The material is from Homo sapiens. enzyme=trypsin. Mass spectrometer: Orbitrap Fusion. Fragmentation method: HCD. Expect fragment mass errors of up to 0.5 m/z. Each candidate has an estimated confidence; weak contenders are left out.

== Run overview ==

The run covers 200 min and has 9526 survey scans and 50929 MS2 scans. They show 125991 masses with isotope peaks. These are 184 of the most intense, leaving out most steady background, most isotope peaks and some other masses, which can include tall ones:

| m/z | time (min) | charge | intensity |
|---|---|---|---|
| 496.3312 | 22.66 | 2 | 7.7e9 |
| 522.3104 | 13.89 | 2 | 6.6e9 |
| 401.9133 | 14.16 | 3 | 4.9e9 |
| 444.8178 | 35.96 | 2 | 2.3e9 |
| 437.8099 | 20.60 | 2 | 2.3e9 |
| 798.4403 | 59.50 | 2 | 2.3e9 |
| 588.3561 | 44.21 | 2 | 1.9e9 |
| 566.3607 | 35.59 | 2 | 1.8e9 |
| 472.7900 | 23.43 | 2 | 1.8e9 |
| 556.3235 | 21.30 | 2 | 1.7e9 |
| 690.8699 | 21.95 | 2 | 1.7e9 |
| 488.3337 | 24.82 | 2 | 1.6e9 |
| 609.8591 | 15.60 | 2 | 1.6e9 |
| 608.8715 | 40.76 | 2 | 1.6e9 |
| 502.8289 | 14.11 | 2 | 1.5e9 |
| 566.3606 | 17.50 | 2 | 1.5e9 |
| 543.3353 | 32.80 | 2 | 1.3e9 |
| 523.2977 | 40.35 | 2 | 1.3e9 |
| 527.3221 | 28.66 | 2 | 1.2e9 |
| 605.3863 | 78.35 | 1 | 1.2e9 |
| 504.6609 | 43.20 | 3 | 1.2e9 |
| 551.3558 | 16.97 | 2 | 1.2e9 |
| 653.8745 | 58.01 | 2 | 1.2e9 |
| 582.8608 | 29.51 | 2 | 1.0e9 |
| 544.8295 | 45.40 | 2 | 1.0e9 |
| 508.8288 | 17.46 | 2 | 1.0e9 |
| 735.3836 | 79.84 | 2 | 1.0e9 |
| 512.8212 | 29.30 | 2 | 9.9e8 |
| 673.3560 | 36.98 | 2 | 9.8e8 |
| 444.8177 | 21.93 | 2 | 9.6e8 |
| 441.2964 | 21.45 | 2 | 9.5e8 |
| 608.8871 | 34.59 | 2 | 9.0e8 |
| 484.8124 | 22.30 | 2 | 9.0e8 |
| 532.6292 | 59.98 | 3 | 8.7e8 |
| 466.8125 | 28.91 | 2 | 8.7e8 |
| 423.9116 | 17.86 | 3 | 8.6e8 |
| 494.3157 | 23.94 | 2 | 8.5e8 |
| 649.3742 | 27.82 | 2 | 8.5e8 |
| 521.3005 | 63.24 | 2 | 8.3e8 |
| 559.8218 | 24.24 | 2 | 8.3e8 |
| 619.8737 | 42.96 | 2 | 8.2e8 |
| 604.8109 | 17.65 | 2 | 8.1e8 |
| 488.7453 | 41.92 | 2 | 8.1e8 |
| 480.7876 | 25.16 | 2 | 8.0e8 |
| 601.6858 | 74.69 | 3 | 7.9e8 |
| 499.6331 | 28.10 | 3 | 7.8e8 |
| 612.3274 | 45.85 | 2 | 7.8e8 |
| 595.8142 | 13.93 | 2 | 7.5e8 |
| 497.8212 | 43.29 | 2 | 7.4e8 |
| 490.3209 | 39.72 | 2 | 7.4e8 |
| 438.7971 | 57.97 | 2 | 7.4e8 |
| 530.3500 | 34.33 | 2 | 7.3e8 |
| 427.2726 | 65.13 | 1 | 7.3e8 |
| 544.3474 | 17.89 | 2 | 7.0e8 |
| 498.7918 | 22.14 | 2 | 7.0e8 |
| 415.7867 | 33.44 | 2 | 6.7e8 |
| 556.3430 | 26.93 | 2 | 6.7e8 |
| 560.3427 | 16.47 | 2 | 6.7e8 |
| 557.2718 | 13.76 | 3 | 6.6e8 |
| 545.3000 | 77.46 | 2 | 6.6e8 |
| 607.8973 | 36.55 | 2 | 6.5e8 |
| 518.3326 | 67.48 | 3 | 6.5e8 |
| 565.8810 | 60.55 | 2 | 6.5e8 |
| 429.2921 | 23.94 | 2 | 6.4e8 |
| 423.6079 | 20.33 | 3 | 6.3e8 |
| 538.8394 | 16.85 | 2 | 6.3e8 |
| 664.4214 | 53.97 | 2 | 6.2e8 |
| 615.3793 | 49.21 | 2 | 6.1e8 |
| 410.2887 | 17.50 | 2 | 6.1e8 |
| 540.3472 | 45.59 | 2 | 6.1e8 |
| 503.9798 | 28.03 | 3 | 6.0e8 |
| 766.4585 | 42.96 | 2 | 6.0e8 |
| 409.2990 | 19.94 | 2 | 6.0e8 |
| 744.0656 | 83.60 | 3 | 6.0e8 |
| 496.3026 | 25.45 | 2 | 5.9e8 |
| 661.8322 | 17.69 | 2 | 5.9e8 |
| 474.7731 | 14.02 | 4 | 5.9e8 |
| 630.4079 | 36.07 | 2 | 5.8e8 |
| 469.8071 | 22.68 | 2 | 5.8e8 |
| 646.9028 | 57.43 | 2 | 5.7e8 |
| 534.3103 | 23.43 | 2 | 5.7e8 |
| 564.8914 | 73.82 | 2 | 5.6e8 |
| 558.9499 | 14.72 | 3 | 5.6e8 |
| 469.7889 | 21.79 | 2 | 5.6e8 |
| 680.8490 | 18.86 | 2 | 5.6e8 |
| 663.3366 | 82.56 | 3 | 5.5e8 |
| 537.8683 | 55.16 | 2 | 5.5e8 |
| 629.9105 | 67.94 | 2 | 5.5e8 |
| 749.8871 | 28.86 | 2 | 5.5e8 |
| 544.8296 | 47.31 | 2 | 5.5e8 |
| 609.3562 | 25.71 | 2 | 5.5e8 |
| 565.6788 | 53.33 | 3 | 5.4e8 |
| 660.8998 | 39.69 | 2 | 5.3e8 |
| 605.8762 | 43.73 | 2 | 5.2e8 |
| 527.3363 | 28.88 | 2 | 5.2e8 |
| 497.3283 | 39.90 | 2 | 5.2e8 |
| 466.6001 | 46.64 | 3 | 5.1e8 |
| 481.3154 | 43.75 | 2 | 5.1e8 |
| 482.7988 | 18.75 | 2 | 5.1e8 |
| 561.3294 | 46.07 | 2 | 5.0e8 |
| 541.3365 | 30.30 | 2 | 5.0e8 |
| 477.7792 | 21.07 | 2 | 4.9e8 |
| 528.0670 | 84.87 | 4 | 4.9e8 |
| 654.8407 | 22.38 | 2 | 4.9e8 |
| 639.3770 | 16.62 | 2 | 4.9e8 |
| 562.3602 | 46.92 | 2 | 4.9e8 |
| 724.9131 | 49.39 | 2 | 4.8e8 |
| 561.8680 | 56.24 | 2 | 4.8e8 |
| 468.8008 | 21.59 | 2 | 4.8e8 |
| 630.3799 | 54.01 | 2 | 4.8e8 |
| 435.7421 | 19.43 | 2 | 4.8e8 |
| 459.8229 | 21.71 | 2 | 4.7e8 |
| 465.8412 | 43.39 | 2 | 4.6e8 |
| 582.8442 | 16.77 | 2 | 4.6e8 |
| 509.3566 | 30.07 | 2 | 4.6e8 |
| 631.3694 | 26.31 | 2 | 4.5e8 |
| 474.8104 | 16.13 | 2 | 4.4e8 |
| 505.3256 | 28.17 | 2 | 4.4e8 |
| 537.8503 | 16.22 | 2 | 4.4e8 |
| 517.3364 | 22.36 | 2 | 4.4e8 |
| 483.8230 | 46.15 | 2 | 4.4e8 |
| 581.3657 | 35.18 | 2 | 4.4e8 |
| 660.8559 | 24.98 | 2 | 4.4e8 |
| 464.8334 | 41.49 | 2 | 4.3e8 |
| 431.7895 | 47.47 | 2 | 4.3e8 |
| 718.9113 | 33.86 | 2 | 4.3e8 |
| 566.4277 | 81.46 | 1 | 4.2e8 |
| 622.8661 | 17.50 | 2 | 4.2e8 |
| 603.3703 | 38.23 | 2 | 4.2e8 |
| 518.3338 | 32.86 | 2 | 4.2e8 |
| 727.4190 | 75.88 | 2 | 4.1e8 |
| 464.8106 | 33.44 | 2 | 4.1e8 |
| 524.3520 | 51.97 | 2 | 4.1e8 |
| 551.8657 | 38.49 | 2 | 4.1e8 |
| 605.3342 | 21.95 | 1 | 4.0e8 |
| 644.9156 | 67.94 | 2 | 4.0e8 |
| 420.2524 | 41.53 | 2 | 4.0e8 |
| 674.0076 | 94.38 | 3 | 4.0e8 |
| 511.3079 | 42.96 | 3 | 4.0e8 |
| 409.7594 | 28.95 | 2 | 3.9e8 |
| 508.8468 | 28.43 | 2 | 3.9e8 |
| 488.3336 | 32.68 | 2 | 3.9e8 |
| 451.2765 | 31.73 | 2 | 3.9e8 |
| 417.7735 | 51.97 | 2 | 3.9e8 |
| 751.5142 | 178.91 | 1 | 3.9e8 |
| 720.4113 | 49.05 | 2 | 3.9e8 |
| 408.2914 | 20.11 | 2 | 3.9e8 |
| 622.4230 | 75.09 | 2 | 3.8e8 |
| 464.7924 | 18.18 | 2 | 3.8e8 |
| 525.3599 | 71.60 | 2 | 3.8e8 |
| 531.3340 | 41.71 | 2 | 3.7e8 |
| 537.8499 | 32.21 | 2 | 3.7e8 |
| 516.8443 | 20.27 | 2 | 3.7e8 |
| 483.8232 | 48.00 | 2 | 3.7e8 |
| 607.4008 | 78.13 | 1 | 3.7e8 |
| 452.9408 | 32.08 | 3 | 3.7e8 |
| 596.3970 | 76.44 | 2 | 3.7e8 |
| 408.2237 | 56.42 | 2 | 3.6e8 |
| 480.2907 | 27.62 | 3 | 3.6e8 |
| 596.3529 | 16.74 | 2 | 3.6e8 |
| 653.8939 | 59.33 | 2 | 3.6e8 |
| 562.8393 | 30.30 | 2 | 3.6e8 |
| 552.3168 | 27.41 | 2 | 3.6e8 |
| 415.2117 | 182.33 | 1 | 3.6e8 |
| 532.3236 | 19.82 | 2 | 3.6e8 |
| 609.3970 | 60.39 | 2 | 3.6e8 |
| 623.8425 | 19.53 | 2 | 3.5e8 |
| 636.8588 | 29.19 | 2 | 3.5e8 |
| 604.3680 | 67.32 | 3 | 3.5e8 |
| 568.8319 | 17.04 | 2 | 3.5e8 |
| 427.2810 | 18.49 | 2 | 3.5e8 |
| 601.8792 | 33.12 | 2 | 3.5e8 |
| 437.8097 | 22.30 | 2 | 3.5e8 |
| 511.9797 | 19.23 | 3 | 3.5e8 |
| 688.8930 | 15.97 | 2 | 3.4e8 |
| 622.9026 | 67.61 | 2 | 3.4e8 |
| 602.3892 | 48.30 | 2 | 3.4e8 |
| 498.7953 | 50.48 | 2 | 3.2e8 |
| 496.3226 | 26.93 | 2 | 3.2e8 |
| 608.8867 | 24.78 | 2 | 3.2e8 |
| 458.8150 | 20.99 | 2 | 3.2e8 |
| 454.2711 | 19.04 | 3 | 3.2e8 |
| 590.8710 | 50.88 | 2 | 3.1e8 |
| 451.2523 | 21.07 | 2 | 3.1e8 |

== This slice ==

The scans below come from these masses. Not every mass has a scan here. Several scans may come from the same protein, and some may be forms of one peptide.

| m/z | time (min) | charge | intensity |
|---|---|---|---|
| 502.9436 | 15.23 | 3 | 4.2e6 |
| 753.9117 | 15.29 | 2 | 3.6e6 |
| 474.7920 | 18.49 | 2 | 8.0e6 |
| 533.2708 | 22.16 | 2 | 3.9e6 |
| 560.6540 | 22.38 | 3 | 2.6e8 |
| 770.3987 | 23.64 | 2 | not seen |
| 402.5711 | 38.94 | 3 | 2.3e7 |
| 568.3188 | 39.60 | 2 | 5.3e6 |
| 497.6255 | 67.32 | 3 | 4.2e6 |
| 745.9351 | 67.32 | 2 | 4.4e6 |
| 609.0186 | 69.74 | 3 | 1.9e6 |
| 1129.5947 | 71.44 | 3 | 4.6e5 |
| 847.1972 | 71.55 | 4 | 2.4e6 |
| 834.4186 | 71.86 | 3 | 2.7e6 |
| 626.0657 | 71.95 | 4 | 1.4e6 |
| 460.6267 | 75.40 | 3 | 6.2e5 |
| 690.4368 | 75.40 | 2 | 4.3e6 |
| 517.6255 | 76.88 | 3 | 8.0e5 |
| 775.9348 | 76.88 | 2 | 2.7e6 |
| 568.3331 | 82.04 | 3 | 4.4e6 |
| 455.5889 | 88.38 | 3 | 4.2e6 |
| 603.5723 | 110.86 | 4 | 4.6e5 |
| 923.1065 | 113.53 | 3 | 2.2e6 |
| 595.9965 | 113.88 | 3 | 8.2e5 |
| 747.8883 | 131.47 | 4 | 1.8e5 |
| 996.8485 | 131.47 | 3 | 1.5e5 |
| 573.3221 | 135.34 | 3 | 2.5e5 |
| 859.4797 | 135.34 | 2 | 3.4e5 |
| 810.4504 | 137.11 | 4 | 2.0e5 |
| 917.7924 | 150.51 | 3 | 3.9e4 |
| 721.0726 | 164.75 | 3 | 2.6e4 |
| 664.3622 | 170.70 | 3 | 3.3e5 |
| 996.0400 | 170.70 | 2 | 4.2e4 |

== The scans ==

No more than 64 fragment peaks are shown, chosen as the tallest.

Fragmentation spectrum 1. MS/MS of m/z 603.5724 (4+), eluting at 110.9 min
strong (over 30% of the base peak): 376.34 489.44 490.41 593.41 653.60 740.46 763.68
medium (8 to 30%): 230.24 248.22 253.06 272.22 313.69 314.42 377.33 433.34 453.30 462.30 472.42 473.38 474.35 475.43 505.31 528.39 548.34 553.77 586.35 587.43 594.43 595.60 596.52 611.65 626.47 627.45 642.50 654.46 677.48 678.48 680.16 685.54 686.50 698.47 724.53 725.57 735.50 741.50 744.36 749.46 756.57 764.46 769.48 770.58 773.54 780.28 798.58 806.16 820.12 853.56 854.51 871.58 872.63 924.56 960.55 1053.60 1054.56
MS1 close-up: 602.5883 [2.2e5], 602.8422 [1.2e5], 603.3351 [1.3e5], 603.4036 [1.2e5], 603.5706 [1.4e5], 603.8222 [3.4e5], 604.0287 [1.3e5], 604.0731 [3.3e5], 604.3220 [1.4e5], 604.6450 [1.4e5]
Explained peaks: 376.34 = y1, 377.33 = y1 iso1, 462.30 = b2, 472.42 = y2-NH3 or y6²⁺, 489.44 = y2, 490.41 = y2 iso1, 593.41 = b3, 594.43 = b3 iso1, 611.65 = y8²⁺, 626.47 = y3, 627.45 = y3 iso1, 653.60 = b9²⁺, 680.16 = y9²⁺, 740.46 = b4, 741.50 = b4 iso1, 756.57 = y4-NH3, 763.68 = b11²⁺, 773.54 = y4, 780.28 = y11²⁺, 820.12 = b12²⁺, 853.56 = b5, 854.51 = b5 iso1, 924.56 = b6, 1053.60 = b7, 1054.56 = b7 iso1
Hits:
- [TMT6plex]-TMMFLAEHDYGLFHLK[TMT6plex]	near certain, 99%
Protein: Protein virilizer homolog (VIRMA, Q69YN4)

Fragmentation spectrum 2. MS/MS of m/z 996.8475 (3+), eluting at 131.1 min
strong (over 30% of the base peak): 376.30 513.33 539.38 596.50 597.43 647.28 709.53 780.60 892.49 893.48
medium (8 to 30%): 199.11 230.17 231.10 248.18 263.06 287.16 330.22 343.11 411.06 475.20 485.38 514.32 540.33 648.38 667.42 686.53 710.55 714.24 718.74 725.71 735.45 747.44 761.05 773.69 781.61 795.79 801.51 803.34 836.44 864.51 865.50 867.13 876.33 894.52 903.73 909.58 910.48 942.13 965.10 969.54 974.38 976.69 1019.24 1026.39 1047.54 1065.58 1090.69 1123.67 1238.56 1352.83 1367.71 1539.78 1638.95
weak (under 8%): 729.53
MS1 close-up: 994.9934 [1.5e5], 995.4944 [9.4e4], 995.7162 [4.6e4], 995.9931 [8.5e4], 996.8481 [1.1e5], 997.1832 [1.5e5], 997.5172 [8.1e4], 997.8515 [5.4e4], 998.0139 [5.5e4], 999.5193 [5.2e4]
Explained peaks: 287.16 = b1, 376.30 = y1, 485.38 = a3, 513.33 = b3, 514.32 = b3 iso1, 539.38 = y2, 540.33 = y2 iso1, 596.50 = y3, 597.43 = y3 iso1, 667.42 = b5, 709.53 = y4, 710.55 = y4 iso1, 761.05 = b13-H2O²⁺, 780.60 = y5, 781.61 = y5 iso1, 864.51 = a7, 867.13 = b15-H2O²⁺, 876.33 = b15²⁺ or y14²⁺, 892.49 = b7, 893.48 = b7 iso1, 909.58 = y6, 1090.69 = b9, 1123.67 = y8, 1238.56 = y21²⁺ or y9
Hits:
- [TMT6plex]-GPEPGPQPTM[Oxidation]EGDVLDTLEALGYK[TMT6plex]	near certain, 99%
Protein: Protein FAM98B (FAM98B, Q52LJ0)

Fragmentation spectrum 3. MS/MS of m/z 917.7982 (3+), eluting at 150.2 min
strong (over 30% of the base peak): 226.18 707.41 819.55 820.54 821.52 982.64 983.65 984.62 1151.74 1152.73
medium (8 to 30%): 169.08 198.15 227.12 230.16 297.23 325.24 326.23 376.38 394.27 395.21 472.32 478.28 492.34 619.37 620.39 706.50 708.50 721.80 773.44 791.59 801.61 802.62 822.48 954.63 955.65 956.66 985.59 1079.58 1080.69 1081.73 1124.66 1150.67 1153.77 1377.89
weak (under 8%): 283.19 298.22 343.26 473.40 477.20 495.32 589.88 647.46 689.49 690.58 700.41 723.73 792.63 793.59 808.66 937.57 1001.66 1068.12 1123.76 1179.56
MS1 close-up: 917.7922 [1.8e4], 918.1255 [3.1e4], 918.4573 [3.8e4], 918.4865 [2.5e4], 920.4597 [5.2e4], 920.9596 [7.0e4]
Explained peaks: none made
Hits: no peptide assigned

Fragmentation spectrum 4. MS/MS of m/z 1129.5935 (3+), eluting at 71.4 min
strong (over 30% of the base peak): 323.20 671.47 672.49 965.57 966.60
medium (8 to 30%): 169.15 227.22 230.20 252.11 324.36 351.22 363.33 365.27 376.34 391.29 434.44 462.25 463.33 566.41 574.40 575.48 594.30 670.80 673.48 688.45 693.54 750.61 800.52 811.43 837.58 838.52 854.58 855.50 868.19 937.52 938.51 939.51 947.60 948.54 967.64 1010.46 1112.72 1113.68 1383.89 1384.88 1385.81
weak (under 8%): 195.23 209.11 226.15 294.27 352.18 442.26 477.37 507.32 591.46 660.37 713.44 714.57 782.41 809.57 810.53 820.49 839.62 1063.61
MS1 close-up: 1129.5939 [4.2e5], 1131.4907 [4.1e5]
Explained peaks: 365.27 = a1, 376.34 = y1, 477.37 = y2, 507.32 = b3, 566.41 = a4, 574.40 = y3, 594.30 = b4, 671.47 = y4, 672.49 = y4 iso1, 693.54 = b5, 750.61 = b6, 800.52 = y5, 809.57 = a7, 820.49 = b7-NH3, 837.58 = b7, 838.52 = b7 iso1, 937.52 = a8, 947.60 = b8-H2O, 948.54 = b8-NH3, 965.57 = b8, 1112.72 = y8, 1113.68 = y8 iso1, 1383.89 = y11
Hits:
- [TMT6plex]-YGGSVGSQPPPVAPEPGPVPSSPSQEPPTK[TMT6plex] as its M+1 isotope	likely, 80%
- [TMT6plex]-YGGSVGSQPPPVAPEPGPVPSSPSQ[Deamidated]EPPTK[TMT6plex]	long shot, 5%
Deamidation and a 13C precursor both add about 1 Da.
Protein: UBX domain-containing protein 1 (UBXN1, Q04323)

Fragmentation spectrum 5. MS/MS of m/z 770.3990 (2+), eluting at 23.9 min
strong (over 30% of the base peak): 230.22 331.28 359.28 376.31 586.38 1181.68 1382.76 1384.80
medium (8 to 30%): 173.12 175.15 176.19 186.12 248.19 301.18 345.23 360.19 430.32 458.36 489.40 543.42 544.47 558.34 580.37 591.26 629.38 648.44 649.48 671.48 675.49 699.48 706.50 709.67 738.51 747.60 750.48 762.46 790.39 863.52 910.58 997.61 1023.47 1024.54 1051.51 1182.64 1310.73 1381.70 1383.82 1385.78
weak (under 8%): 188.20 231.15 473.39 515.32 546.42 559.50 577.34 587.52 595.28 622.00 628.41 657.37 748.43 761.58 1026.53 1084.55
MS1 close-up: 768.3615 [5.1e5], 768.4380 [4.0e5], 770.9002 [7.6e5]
Explained peaks: 331.28 = a1, 359.28 = b1, 360.19 = b1 iso1, 376.31 = y1, 489.40 = y2, 515.32 = a3, 543.42 = b3, 591.26 = y8²⁺, 649.48 = y3, 750.48 = y4, 761.58 = precursor-H2O²⁺, 790.39 = b5, 863.52 = a6, 910.58 = y5, 997.61 = y6, 1023.47 = a7, 1051.51 = b7, 1084.55 = y7, 1181.68 = y8, 1182.64 = y8 iso1
Hits:
- [TMT6plex]-EPSSC[Carbamidomethyl]TC[Carbamidomethyl]LK[TMT6plex]	near certain, 99%
Protein: Metal cation symporter ZIP8 (SLC39A8, Q9C0K1)

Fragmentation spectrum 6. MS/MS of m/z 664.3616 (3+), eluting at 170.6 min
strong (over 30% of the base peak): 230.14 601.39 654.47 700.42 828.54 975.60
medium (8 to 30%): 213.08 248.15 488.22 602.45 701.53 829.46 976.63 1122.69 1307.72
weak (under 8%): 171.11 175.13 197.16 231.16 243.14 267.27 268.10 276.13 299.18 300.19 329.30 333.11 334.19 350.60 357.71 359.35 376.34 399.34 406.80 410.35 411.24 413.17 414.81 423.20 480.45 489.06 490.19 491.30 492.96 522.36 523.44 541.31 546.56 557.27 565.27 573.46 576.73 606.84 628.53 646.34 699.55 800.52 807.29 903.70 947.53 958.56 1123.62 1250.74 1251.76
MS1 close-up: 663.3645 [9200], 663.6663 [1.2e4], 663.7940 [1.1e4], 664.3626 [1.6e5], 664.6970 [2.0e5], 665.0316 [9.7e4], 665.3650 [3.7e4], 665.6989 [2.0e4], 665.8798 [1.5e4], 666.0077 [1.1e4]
Explained peaks: 213.08 = y2-NH3, 230.14 = y2, 329.30 = y3, 359.35 = b1, 488.22 = b2, 489.06 = b2 iso1, 601.39 = b3, 602.45 = b3 iso1, 654.47 = b9²⁺, 700.42 = b4, 701.53 = b4 iso1, 800.52 = a5, 828.54 = b5, 829.46 = b5 iso1, 958.56 = b6-NH3, 975.60 = b6, 976.63 = b6 iso1, 1122.69 = b7, 1123.62 = b7 iso1, 1250.74 = b8, 1251.76 = b8 iso1, 1307.72 = b9
Hits:
- [TMT6plex]-EEIVQFFQGLEIVPN	near certain, 99%
Protein: Heterogeneous nuclear ribonucleoprotein H3 (HNRNPH3, P31942)

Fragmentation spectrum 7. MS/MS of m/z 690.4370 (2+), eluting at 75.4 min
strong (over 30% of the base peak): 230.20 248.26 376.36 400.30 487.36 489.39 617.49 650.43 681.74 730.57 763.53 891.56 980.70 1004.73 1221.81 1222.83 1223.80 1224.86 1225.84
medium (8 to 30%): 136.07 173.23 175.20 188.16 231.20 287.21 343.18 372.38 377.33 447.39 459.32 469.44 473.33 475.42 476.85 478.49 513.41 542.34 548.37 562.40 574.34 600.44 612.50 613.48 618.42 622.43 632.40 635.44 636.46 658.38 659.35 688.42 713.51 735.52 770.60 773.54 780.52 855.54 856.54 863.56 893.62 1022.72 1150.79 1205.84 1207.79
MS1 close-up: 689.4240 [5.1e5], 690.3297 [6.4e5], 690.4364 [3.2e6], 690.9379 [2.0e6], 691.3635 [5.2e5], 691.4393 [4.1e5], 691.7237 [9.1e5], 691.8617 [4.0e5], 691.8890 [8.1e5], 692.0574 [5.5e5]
Explained peaks: 136.07 = imm. Y, 287.21 = b1, 372.38 = a2, 376.36 = y1, 377.33 = y1 iso1, 400.30 = b2, 447.39 = y5²⁺, 459.32 = a3, 469.44 = b3-H2O, 487.36 = b3, 489.39 = y2, 600.44 = y3-NH3, 617.49 = y3, 618.42 = y3 iso1, 622.43 = a4, 632.40 = b4-H2O, 650.43 = b4, 681.74 = precursor-H2O²⁺, 713.51 = y4-NH3, 730.57 = y4, 735.52 = a5, 763.53 = b5, 863.56 = a6, 891.56 = b6, 893.62 = y5, 980.70 = y6, 1004.73 = b7
Hits:
- [TMT6plex]-GLSYLQLK[TMT6plex]	near certain, 99%
Protein: Protein virilizer homolog (VIRMA, Q69YN4)

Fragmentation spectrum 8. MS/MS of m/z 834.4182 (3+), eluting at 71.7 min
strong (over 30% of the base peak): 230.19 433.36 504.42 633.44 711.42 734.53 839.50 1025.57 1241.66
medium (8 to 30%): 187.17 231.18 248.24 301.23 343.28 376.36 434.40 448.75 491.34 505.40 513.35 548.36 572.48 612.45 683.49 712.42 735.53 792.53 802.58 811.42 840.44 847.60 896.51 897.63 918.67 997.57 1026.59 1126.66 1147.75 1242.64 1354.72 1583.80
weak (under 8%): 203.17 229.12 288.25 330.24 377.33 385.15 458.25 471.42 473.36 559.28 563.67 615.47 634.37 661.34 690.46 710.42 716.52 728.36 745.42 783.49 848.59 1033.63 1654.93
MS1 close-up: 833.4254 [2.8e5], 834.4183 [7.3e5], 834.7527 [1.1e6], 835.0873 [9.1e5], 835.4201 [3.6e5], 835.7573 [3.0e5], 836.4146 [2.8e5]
Explained peaks: 376.36 = y1, 377.33 = y1 iso1, 433.36 = y2, 434.40 = y2 iso1, 473.36 = b3-H2O, 491.34 = b3, 504.42 = y3, 505.40 = y3 iso1, 513.35 = b8²⁺, 548.36 = b4, 612.45 = b10-H2O²⁺, 615.47 = y4-H2O, 633.44 = y4, 634.37 = y4 iso1, 683.49 = a5, 711.42 = b5, 712.42 = b5 iso1, 716.52 = y5-H2O, 734.53 = y5, 735.53 = y5 iso1, 783.49 = b13-H2O²⁺, 792.53 = b13²⁺, 811.42 = a6, 839.50 = b6, 840.44 = b6 iso1, 847.60 = y6, 848.59 = y6 iso1, 896.51 = b7, 897.63 = b7 iso1, 918.67 = y7, 1025.57 = b8, 1026.59 = b8 iso1, 1033.63 = y8, 1126.66 = b9, 1147.75 = y9, 1241.66 = b10, 1242.64 = b10 iso1, 1354.72 = b11, 1583.80 = b13, 1654.93 = b14
Hits:
- [TMT6plex]-SSSGYQGETDLNDAITEAGK[TMT6plex]	near certain, 99%
Protein: Sorting nexin-9 (SNX9, Q9Y5X1)

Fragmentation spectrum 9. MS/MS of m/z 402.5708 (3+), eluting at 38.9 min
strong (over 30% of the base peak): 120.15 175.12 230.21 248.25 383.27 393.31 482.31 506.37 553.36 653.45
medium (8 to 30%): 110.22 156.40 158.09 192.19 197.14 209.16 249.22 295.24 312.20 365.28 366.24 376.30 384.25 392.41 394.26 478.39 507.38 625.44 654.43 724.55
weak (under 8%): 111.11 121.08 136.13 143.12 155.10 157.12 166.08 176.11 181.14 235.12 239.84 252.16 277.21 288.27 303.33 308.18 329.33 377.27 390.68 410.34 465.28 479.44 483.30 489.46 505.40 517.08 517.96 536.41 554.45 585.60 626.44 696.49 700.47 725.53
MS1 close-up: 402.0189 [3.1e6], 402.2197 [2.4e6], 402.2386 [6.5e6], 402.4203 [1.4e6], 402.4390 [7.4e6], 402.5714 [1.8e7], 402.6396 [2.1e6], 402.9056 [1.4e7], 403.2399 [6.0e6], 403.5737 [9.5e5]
Explained peaks: 110.22 = imm. H, 120.15 = imm. F, 136.13 = imm. Y, 158.09 = y1-NH3, 175.12 = y1, 192.19 = y3²⁺, 197.14 = b1²⁺, 277.21 = y5²⁺, 295.24 = y2-NH3, 312.20 = y2, 365.28 = a1 or y3-H2O, 383.27 = y3, 384.25 = y3 iso1, 393.31 = b1, 394.26 = b1 iso1, 478.39 = a2, 482.31 = y4, 483.30 = y4 iso1, 506.37 = b2, 507.38 = b2 iso1, 553.36 = y5, 554.45 = y5 iso1, 625.44 = a3, 653.45 = b3, 654.43 = b3 iso1, 700.47 = y6, 724.55 = b4, 725.53 = b4 iso1
Hits:
- [TMT6plex]-YIFAVAHR	near certain, 99%
Protein: NADH dehydrogenase [ubiquinone] 1 alpha subcomplex subunit 9, mitochondrial (NDUFA9, Q16795)

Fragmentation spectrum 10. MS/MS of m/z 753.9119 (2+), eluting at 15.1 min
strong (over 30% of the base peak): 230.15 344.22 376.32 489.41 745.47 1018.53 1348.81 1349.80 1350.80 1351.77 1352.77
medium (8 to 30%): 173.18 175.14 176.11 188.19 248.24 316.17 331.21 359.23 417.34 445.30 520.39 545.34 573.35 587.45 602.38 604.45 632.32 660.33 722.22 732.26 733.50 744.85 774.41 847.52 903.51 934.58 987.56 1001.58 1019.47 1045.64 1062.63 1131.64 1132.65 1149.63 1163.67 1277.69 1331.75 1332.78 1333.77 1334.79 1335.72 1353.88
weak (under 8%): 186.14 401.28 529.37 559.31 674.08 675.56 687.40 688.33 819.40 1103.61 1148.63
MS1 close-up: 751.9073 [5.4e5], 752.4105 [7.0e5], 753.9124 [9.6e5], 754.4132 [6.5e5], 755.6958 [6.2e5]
Explained peaks: 316.17 = a1, 344.22 = b1, 376.32 = y1, 417.34 = a2, 445.30 = b2, 489.41 = y2, 545.34 = a3, 573.35 = b3, 587.45 = y3-NH3, 604.45 = y3, 660.33 = b4, 733.50 = y4, 744.85 = precursor-H2O²⁺, 774.41 = b5, 847.52 = y5, 903.51 = b6, 934.58 = y6, 1001.58 = b7-NH3, 1018.53 = b7, 1019.47 = b7 iso1, 1062.63 = y7, 1103.61 = a8, 1131.64 = b8, 1132.65 = b8 iso1, 1163.67 = y8
Hits:
- [TMT6plex]-NTQSNEDLK[TMT6plex]	near certain, 99%
Protein: Golgin subfamily A member 2 (GOLGA2, Q08379)

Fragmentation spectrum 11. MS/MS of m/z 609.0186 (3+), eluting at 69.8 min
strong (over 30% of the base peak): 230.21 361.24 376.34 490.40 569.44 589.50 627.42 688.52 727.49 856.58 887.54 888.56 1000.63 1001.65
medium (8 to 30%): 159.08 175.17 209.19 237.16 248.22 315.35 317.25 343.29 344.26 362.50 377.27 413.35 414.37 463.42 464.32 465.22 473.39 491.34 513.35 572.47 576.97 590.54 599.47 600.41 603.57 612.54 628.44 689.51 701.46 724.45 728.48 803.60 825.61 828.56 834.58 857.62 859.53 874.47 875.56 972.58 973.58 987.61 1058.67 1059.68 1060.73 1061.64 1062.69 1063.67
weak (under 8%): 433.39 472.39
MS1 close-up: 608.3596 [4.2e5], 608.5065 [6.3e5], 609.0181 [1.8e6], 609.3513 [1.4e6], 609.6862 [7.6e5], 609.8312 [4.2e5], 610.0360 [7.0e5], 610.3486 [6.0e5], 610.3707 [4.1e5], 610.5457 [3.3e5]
Explained peaks: 317.25 = b1, 376.34 = y1, 377.27 = y1 iso1, 413.35 = y5²⁺, 464.32 = b2, 465.22 = b2 iso1, 472.39 = y2-H2O, 473.39 = y2-NH3, 490.40 = y2, 491.34 = y2 iso1, 569.44 = b7²⁺, 572.47 = y3-NH3, 589.50 = y3, 590.54 = y3 iso1, 627.42 = b3, 628.44 = b3 iso1, 688.52 = y4, 689.51 = y4 iso1, 724.45 = b4, 825.61 = y5, 887.54 = b5, 888.56 = b5 iso1, 1000.63 = b6, 1001.65 = b6 iso1
Hits:
- [TMT6plex]-SFYPYIHVVNK[TMT6plex]	near certain, 99%
Protein: Transcription factor 20 (TCF20, Q9UGU0)

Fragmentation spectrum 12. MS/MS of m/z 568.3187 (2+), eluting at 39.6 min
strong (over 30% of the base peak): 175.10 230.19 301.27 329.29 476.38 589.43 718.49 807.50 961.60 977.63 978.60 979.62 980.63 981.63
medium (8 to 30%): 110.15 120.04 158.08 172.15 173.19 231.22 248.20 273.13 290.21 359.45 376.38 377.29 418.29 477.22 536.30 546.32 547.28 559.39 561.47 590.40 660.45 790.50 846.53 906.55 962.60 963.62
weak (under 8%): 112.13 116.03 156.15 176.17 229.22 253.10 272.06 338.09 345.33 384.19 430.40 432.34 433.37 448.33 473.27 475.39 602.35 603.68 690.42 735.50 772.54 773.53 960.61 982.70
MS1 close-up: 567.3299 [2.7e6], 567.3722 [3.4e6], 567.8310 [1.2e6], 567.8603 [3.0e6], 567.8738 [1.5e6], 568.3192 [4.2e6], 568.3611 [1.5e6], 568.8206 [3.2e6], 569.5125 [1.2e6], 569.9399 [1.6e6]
Explained peaks: 120.04 = imm. F, 158.08 = y1-NH3, 175.10 = y1, 273.13 = y2-NH3, 290.21 = y2, 301.27 = a1, 329.29 = b1, 418.29 = y3, 448.33 = a2, 476.38 = b2, 477.22 = b2 iso1, 547.28 = y4, 559.39 = precursor-H2O²⁺, 561.47 = a3, 589.43 = b3, 590.40 = b3 iso1, 660.45 = y5, 690.42 = a4, 718.49 = b4, 790.50 = y6-NH3, 807.50 = y6, 846.53 = b5, 961.60 = b6, 962.60 = b6 iso1
Hits:
- [TMT6plex]-VFLEQDR	near certain, 99%
Protein: E3 ubiquitin-protein ligase RNF6 (RNF6, Q9Y252)

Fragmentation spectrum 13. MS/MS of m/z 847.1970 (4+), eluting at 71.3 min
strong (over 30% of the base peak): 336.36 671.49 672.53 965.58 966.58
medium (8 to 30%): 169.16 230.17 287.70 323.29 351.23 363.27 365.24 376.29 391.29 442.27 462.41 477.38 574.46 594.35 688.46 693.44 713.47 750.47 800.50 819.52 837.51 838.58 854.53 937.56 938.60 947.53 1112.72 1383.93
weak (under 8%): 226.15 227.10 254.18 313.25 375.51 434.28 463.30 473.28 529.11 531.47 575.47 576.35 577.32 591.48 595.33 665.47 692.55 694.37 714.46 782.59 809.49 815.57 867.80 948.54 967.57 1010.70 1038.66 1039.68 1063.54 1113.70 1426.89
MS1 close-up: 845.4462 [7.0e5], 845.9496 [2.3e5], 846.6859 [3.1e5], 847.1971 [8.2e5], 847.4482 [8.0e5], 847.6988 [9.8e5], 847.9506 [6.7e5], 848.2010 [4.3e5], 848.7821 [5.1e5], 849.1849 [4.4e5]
Explained peaks: 287.70 = y3²⁺, 336.36 = y4²⁺, 365.24 = a1, 376.29 = y1, 477.38 = y2, 574.46 = y3, 575.47 = y3 iso1, 594.35 = b4, 595.33 = b4 iso1, 665.47 = a5, 671.49 = y4, 672.53 = y4 iso1, 692.55 = y11²⁺, 693.44 = b5, 694.37 = b5 iso1, 750.47 = b6, 782.59 = y5-H2O, 800.50 = y5, 809.49 = a7, 819.52 = b7-H2O, 837.51 = b7, 838.58 = b7 iso1, 867.80 = y15²⁺, 937.56 = a8, 947.53 = b8-H2O, 965.58 = b8, 966.58 = b8 iso1, 1112.72 = y8, 1383.93 = y11, 1426.89 = b13
Hits:
- [TMT6plex]-YGGSVGSQPPPVAPEPGPVPSSPSQEPPTK[TMT6plex]	near certain, 99%
Protein: UBX domain-containing protein 1 (UBXN1, Q04323)

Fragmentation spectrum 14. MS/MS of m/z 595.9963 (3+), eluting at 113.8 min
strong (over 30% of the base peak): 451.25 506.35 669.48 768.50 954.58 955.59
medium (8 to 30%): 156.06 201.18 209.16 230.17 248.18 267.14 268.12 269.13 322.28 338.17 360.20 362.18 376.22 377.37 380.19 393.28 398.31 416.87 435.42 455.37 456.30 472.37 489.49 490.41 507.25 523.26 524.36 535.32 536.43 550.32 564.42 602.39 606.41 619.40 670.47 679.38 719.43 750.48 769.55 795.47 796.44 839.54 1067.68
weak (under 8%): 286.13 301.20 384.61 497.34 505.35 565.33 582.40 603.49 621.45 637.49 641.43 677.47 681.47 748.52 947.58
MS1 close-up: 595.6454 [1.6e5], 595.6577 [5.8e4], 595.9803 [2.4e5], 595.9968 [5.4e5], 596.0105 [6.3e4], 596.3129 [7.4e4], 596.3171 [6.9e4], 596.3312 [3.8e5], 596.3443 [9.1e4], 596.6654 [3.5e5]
Explained peaks: 156.06 = y1, 269.13 = y2, 360.20 = y6²⁺, 380.19 = y3-H2O, 393.28 = b1, 398.31 = y3, 416.87 = y7²⁺, 506.35 = b2, 507.25 = b2 iso1, 535.32 = y4, 550.32 = y10-H2O²⁺, 606.41 = y5, 641.43 = a3, 669.48 = b3, 670.47 = b3 iso1, 719.43 = y6, 750.48 = b4-H2O or b11-H2O²⁺, 768.50 = b4, 769.55 = b4 iso1, 839.54 = b5, 947.58 = y8, 954.58 = b6, 955.59 = b6 iso1, 1067.68 = b7
Hits:
- [TMT6plex]-YIYVADILAHEIH	near certain, 99%
Protein: Serum paraoxonase/arylesterase 2 (PON2, Q15165)

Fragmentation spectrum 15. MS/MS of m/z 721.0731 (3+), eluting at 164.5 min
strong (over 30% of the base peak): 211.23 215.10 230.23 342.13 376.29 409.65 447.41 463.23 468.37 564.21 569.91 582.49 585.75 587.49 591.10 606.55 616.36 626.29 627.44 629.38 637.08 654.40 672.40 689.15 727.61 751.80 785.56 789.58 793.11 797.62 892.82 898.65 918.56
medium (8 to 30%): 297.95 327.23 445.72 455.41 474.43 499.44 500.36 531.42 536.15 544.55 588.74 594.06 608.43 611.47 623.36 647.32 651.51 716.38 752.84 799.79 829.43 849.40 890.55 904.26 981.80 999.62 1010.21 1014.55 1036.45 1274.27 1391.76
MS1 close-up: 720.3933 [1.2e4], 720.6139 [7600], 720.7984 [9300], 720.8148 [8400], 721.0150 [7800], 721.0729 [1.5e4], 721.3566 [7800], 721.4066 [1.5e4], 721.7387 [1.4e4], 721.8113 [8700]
Explained peaks: 376.29 = y1, 463.23 = y2, 500.36 = b7²⁺, 608.43 = y3-H2O, 623.36 = y8-H2O²⁺, 626.29 = y3, 672.40 = b4, 689.15 = y9²⁺, 785.56 = b5, 789.58 = y4, 898.65 = b6, 918.56 = y5, 999.62 = b7
Hits:
- [TMT6plex]-NLQSLITLMEYYSK[TMT6plex]	near certain, 99%
Protein: Protein virilizer homolog (VIRMA, Q69YN4)

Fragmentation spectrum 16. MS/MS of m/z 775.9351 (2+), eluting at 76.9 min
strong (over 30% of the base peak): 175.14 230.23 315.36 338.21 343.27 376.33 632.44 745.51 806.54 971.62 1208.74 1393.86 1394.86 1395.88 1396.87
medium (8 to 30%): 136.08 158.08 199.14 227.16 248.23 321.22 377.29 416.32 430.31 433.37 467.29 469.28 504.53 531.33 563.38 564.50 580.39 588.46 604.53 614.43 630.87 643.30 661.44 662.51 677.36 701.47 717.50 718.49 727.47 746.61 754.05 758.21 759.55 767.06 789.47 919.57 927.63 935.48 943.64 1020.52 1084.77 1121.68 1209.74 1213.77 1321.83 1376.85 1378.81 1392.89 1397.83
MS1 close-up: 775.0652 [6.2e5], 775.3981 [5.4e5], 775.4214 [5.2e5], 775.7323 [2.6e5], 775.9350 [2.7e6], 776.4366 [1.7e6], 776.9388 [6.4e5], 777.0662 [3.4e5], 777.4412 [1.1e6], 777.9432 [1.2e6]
Explained peaks: 136.08 = imm. Y, 158.08 = y1-NH3, 175.14 = y1, 315.36 = a1, 321.22 = y2-NH3, 338.21 = y2, 343.27 = b1, 430.31 = b2, 467.29 = y3, 531.33 = b3, 563.38 = y4-NH3, 580.39 = y4, 604.53 = a4, 614.43 = b4-H2O, 632.44 = b4, 717.50 = a5, 727.47 = b5-H2O, 745.51 = b5, 746.61 = b5 iso1, 767.06 = precursor-H2O²⁺, 789.47 = y6-NH3, 806.54 = y6, 919.57 = y7, 943.64 = a7, 971.62 = b7, 1020.52 = y8, 1084.77 = b8, 1121.68 = y9, 1208.74 = y10, 1209.74 = y10 iso1, 1213.77 = b9, 1376.85 = b10
Hits:
- [TMT6plex]-LSTTLPEIEYR	near certain, 99%
Protein: Macoilin (MACO1, Q8N5G2)

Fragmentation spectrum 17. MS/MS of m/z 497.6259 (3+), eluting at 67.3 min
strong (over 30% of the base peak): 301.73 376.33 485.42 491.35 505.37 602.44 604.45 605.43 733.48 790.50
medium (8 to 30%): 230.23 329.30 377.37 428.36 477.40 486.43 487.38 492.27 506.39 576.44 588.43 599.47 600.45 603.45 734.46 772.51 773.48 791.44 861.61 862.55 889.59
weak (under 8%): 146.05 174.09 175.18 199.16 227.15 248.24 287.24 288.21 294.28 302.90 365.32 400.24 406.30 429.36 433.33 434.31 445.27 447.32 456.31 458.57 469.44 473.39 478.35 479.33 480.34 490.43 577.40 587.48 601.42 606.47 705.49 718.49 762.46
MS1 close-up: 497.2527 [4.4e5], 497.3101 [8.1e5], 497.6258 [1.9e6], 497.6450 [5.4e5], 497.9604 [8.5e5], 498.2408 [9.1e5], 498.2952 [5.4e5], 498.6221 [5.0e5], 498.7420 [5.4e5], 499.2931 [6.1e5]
Explained peaks: 287.24 = b1, 301.73 = y3²⁺, 376.33 = y1, 377.37 = y1 iso1, 406.30 = a2, 434.31 = b2, 445.27 = b7²⁺, 473.39 = b3-H2O, 491.35 = b3, 492.27 = b3 iso1, 505.37 = y2, 506.39 = y2 iso1, 576.44 = a4, 602.44 = y3, 603.45 = y3 iso1, 604.45 = b4, 733.48 = b5, 734.46 = b5 iso1, 772.51 = b6-H2O, 773.48 = b6-H2O iso1, 790.50 = b6, 791.44 = b6 iso1, 889.59 = b7
Hits:
- [TMT6plex]-GFGLEGVPEK[TMT6plex]	near certain, 99%
Protein: Transcription factor 20 (TCF20, Q9UGU0)

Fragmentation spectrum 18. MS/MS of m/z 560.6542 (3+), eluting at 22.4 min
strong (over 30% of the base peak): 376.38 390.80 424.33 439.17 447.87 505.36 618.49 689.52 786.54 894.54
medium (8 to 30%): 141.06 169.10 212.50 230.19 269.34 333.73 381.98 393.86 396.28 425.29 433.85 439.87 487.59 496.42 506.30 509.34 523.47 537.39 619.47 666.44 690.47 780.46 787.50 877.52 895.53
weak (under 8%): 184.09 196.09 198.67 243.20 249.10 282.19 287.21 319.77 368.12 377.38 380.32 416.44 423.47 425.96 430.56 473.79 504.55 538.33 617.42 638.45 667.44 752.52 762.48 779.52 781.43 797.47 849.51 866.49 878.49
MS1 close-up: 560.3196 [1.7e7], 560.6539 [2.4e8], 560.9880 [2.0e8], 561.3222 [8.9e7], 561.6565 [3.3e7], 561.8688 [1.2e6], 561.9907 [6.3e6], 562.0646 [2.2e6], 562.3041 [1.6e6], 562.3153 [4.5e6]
Explained peaks: 269.34 = b3²⁺, 287.21 = b1, 333.73 = b4²⁺, 376.38 = y1, 377.38 = y1 iso1, 381.98 = b5-H2O²⁺, 390.80 = b5²⁺, 393.86 = y5²⁺, 396.28 = a2, 424.33 = b2, 425.29 = b2 iso1, 447.87 = b6²⁺, 496.42 = b7²⁺, 505.36 = y2, 506.30 = y2 iso1, 509.34 = a3, 537.39 = b3, 538.33 = b3 iso1, 618.49 = y3, 619.47 = y3 iso1, 638.45 = a4, 666.44 = b4, 667.44 = b4 iso1, 689.52 = y4, 690.47 = y4 iso1, 762.48 = b5-H2O, 780.46 = b5, 781.43 = b5 iso1, 786.54 = y5, 787.50 = y5 iso1, 877.52 = b6-NH3, 878.49 = b6-NH3 iso1, 894.54 = b6, 895.53 = b6 iso1
Hits:
- [TMT6plex]-GHLENNPALEK[TMT6plex]	near certain, 99%
Protein: Large ribosomal subunit protein uL10 (RPLP0, P05388) (or a close relative)

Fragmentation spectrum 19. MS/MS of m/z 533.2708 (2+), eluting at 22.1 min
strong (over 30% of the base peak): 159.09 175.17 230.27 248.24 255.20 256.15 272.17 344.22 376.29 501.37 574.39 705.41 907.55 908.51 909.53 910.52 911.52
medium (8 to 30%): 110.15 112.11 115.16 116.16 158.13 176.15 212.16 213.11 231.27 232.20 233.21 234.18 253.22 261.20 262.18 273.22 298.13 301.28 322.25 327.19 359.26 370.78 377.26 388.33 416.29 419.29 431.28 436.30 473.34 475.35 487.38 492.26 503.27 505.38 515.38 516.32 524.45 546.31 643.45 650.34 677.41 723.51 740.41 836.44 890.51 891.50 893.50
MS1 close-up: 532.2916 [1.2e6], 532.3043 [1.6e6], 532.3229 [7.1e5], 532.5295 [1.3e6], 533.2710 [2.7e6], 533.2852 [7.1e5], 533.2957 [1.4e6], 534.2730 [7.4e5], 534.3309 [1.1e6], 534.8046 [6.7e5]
Explained peaks: 158.13 = y1-NH3, 159.09 = imm. W, 175.17 = y1, 344.22 = y2-NH3, 388.33 = a2, 416.29 = b2, 475.35 = a3, 492.26 = y3, 503.27 = b3, 524.45 = precursor-H2O²⁺, 546.31 = y4-NH3 or a4, 574.39 = b4, 650.34 = y5, 677.41 = a5, 705.41 = b5, 891.50 = b6
Hits:
- [TMT6plex]-GESAMWR	very likely, 90%
Protein: Golgin subfamily A member 2 (GOLGA2, Q08379)

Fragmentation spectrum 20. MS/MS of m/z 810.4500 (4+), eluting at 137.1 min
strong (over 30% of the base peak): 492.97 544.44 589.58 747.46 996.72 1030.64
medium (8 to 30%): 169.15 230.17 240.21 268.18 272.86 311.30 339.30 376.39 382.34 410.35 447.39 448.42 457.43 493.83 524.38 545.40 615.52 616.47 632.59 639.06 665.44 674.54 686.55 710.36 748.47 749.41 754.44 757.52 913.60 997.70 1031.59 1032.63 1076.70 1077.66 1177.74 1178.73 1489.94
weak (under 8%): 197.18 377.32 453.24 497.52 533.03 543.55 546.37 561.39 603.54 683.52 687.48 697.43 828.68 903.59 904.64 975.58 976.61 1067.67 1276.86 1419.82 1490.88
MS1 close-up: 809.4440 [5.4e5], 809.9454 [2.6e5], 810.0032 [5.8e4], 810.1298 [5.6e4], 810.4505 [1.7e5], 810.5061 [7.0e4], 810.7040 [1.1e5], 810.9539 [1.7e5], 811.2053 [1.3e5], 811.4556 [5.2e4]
Explained peaks: 272.86 = y3²⁺, 376.39 = y1, 377.32 = y1 iso1, 447.39 = y2, 543.55 = b3-H2O, 544.44 = y3, 545.40 = y3 iso1, 561.39 = b3, 589.58 = b9²⁺, 615.52 = y4, 616.47 = y4 iso1, 632.59 = b4, 639.06 = b10²⁺, 674.54 = b11²⁺, 686.55 = y5, 687.48 = y5 iso1, 747.46 = b5, 748.47 = b5 iso1, 757.52 = y6, 828.68 = y7, 996.72 = y9, 997.70 = y9 iso1, 1030.64 = b8, 1031.59 = b8 iso1, 1067.67 = y10, 1077.66 = b21-H2O²⁺, 1177.74 = b9, 1178.73 = b9 iso1, 1276.86 = b10, 1489.94 = b13, 1490.88 = b13 iso1
Hits:
- [TMT6plex]-AFLADPS[Formyl]AFVAAAPVAAATTAAPAAAAAPAK[TMT6plex]	very likely, 85%
Protein: Large ribosomal subunit protein uL10 (RPLP0, P05388)

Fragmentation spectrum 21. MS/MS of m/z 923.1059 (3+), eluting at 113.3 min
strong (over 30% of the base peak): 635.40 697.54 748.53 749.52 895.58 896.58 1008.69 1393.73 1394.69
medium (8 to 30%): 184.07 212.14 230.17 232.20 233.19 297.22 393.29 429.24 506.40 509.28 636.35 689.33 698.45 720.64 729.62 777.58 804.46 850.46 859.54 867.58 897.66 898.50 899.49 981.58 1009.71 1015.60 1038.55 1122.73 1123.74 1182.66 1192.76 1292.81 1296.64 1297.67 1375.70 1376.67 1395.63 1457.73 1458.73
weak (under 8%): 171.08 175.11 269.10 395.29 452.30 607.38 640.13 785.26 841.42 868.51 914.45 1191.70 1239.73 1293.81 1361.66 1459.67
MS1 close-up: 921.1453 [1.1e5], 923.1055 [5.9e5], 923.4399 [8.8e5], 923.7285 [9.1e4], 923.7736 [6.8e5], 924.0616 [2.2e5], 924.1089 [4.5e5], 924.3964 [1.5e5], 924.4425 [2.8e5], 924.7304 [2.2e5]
Explained peaks: 175.11 = y1, 232.20 = y2, 393.29 = b1, 395.29 = y3, 452.30 = y4, 506.40 = b2, 509.28 = y5, 607.38 = a3, 635.40 = b3, 636.35 = b3 iso1, 697.54 = y7, 698.45 = y7 iso1, 729.62 = y17²⁺, 748.53 = b4, 749.52 = b4 iso1, 841.42 = y9, 867.58 = a5, 895.58 = b5, 896.58 = b5 iso1, 898.50 = y10, 899.49 = y10 iso1, 1008.69 = b6, 1009.71 = b6 iso1, 1122.73 = b7, 1191.70 = b8-H2O, 1192.76 = b8-NH3, 1292.81 = b9-H2O, 1457.73 = y17, 1458.73 = y17 iso1
Hits:
- [TMT6plex]-YIELFLNSTPGGGSGM[Oxidation]GGSGMGGYGR	near certain, 98%
Protein: Heterogeneous nuclear ribonucleoprotein H3 (HNRNPH3, P31942)

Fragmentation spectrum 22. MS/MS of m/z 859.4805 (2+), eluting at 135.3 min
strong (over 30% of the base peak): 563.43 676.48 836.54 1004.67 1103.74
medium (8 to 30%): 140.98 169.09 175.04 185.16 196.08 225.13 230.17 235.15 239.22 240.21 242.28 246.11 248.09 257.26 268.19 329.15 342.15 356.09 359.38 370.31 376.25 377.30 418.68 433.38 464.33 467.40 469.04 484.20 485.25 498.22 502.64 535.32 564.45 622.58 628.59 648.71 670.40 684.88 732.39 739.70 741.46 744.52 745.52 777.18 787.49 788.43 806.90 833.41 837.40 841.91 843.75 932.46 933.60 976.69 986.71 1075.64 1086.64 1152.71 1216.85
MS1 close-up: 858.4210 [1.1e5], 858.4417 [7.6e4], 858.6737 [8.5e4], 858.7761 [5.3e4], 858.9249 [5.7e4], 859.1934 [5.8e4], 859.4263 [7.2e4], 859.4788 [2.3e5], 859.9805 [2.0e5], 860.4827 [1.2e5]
Explained peaks: 246.11 = y2, 377.30 = b1, 464.33 = b2, 563.43 = b3, 564.45 = b3 iso1, 676.48 = b4, 836.54 = b5, 837.40 = b5 iso1, 986.71 = b7-H2O, 1004.67 = b7, 1103.74 = b8, 1216.85 = b9
Hits:
- [TMT6plex]-FSVIC[Carbamidomethyl]PAVLQQLN	near certain, 99%
Protein: Metal cation symporter ZIP8 (SLC39A8, Q9C0K1)

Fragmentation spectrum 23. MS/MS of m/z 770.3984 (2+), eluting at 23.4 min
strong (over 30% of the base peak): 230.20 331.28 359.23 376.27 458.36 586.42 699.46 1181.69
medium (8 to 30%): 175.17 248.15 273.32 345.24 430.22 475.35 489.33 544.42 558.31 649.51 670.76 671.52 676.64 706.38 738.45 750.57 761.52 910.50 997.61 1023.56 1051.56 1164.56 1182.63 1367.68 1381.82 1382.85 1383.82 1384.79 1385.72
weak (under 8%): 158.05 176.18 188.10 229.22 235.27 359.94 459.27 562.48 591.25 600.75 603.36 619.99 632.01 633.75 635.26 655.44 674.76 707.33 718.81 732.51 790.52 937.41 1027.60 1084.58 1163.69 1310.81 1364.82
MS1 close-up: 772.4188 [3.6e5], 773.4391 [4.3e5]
Same precursor as scan 5. Recurring here: that scan's y1, y2, y3, y4, y5, y6, y7 and y8.
Explained peaks: 331.28 = a1, 359.23 = b1, 376.27 = y1, 489.33 = y2, 649.51 = y3, 732.51 = y4-H2O, 750.57 = y4, 761.52 = precursor-H2O²⁺, 790.52 = b5, 910.50 = y5, 997.61 = y6, 1023.56 = a7, 1051.56 = b7, 1084.58 = y7, 1163.69 = y8-H2O, 1164.56 = b8, 1181.69 = y8, 1182.63 = y8 iso1
Hits:
- [TMT6plex]-EPSSC[Carbamidomethyl]TC[Carbamidomethyl]LK[TMT6plex]	near certain, 99%
Protein: Metal cation symporter ZIP8 (SLC39A8, Q9C0K1)

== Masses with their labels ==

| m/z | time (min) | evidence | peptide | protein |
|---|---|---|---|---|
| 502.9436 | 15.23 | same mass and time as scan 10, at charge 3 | [TMT6plex]-NTQSNEDLK[TMT6plex] | GOLGA2 |
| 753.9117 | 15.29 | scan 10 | [TMT6plex]-NTQSNEDLK[TMT6plex] | GOLGA2 |
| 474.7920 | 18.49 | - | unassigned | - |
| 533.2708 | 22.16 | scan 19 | [TMT6plex]-GESAMWR | GOLGA2 |
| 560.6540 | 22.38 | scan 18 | [TMT6plex]-GHLENNPALEK[TMT6plex] | RPLP0 (or a close relative) |
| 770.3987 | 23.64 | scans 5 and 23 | [TMT6plex]-EPSSC[Carbamidomethyl]TC[Carbamidomethyl]LK[TMT6plex] | SLC39A8 |
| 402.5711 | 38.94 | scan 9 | [TMT6plex]-YIFAVAHR | NDUFA9 |
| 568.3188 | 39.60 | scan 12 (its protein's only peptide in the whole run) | [TMT6plex]-VFLEQDR | RNF6 (rests on one peptide) |
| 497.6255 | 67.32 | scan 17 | [TMT6plex]-GFGLEGVPEK[TMT6plex] | TCF20 |
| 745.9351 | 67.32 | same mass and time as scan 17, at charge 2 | [TMT6plex]-GFGLEGVPEK[TMT6plex] | TCF20 |
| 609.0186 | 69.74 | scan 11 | [TMT6plex]-SFYPYIHVVNK[TMT6plex] | TCF20 |
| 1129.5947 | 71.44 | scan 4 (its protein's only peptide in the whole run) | [TMT6plex]-YGGSVGSQPPPVAPEPGPVPSSPSQEPPTK[TMT6plex] as its M+1 isotope (uncertain) | UBXN1 (rests on one peptide) |
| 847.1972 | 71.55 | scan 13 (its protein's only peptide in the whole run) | [TMT6plex]-YGGSVGSQPPPVAPEPGPVPSSPSQEPPTK[TMT6plex] | UBXN1 (rests on one peptide) |
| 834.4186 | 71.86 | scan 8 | [TMT6plex]-SSSGYQGETDLNDAITEAGK[TMT6plex] | SNX9 |
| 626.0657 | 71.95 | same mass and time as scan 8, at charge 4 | [TMT6plex]-SSSGYQGETDLNDAITEAGK[TMT6plex] | SNX9 |
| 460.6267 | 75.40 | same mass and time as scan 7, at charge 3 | [TMT6plex]-GLSYLQLK[TMT6plex] | VIRMA |
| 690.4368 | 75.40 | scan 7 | [TMT6plex]-GLSYLQLK[TMT6plex] | VIRMA |
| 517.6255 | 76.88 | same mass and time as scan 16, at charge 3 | [TMT6plex]-LSTTLPEIEYR | MACO1 |
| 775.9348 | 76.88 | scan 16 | [TMT6plex]-LSTTLPEIEYR | MACO1 |
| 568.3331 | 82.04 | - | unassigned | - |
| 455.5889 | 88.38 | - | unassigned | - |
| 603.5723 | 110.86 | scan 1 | [TMT6plex]-TMMFLAEHDYGLFHLK[TMT6plex] | VIRMA |
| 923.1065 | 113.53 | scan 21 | [TMT6plex]-YIELFLNSTPGGGSGM[Oxidation]GGSGMGGYGR | HNRNPH3 |
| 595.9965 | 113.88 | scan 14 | [TMT6plex]-YIYVADILAHEIH | PON2 |
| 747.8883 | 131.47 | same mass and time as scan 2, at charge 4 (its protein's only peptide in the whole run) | [TMT6plex]-GPEPGPQPTM[Oxidation]EGDVLDTLEALGYK[TMT6plex] | FAM98B (rests on one peptide) |
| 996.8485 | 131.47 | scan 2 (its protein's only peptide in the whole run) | [TMT6plex]-GPEPGPQPTM[Oxidation]EGDVLDTLEALGYK[TMT6plex] | FAM98B (rests on one peptide) |
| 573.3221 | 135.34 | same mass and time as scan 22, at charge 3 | [TMT6plex]-FSVIC[Carbamidomethyl]PAVLQQLN | SLC39A8 |
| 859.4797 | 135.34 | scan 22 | [TMT6plex]-FSVIC[Carbamidomethyl]PAVLQQLN | SLC39A8 |
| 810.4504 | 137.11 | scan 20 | [TMT6plex]-AFLADPS[Formyl]AFVAAAPVAAATTAAPAAAAAPAK[TMT6plex] | RPLP0 |
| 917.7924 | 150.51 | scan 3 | unassigned | - |
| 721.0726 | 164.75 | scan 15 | [TMT6plex]-NLQSLITLMEYYSK[TMT6plex] | VIRMA |
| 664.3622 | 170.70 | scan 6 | [TMT6plex]-EEIVQFFQGLEIVPN | HNRNPH3 |
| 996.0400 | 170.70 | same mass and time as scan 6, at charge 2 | [TMT6plex]-EEIVQFFQGLEIVPN | HNRNPH3 |

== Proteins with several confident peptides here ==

- Scans 1, 7 and 15: 3 peptides of Protein virilizer homolog (VIRMA, Q69YN4). These scans cover residues 414-421, 821-834 and 1350-1365 of its 1812 residues.
- Scans 5, 22 and 23: 2 peptides of Metal cation symporter ZIP8 (SLC39A8, Q9C0K1). These scans cover residues 97-109 and 285-293 of its 460 residues.
- Scans 6 and 21: 2 peptides of Heterogeneous nuclear ribonucleoprotein H3 (HNRNPH3, P31942). These scans cover residues 30-44 and 262-287 of its 346 residues.
- Scans 10 and 19: 2 peptides of Golgin subfamily A member 2 (GOLGA2, Q08379). These scans cover residues 303-311 and 402-408 of its 1002 residues.
- Scans 11 and 17: 2 peptides of Transcription factor 20 (TCF20, Q9UGU0). These scans cover residues 437-446 and 1630-1640 of its 1960 residues.
- Scans 18 and 20: 2 peptides of Large ribosomal subunit protein uL10 (RPLP0, P05388). These scans cover residues 67-77 and 267-297 of its 317 residues. 1 of the peptides could also come from a close relative.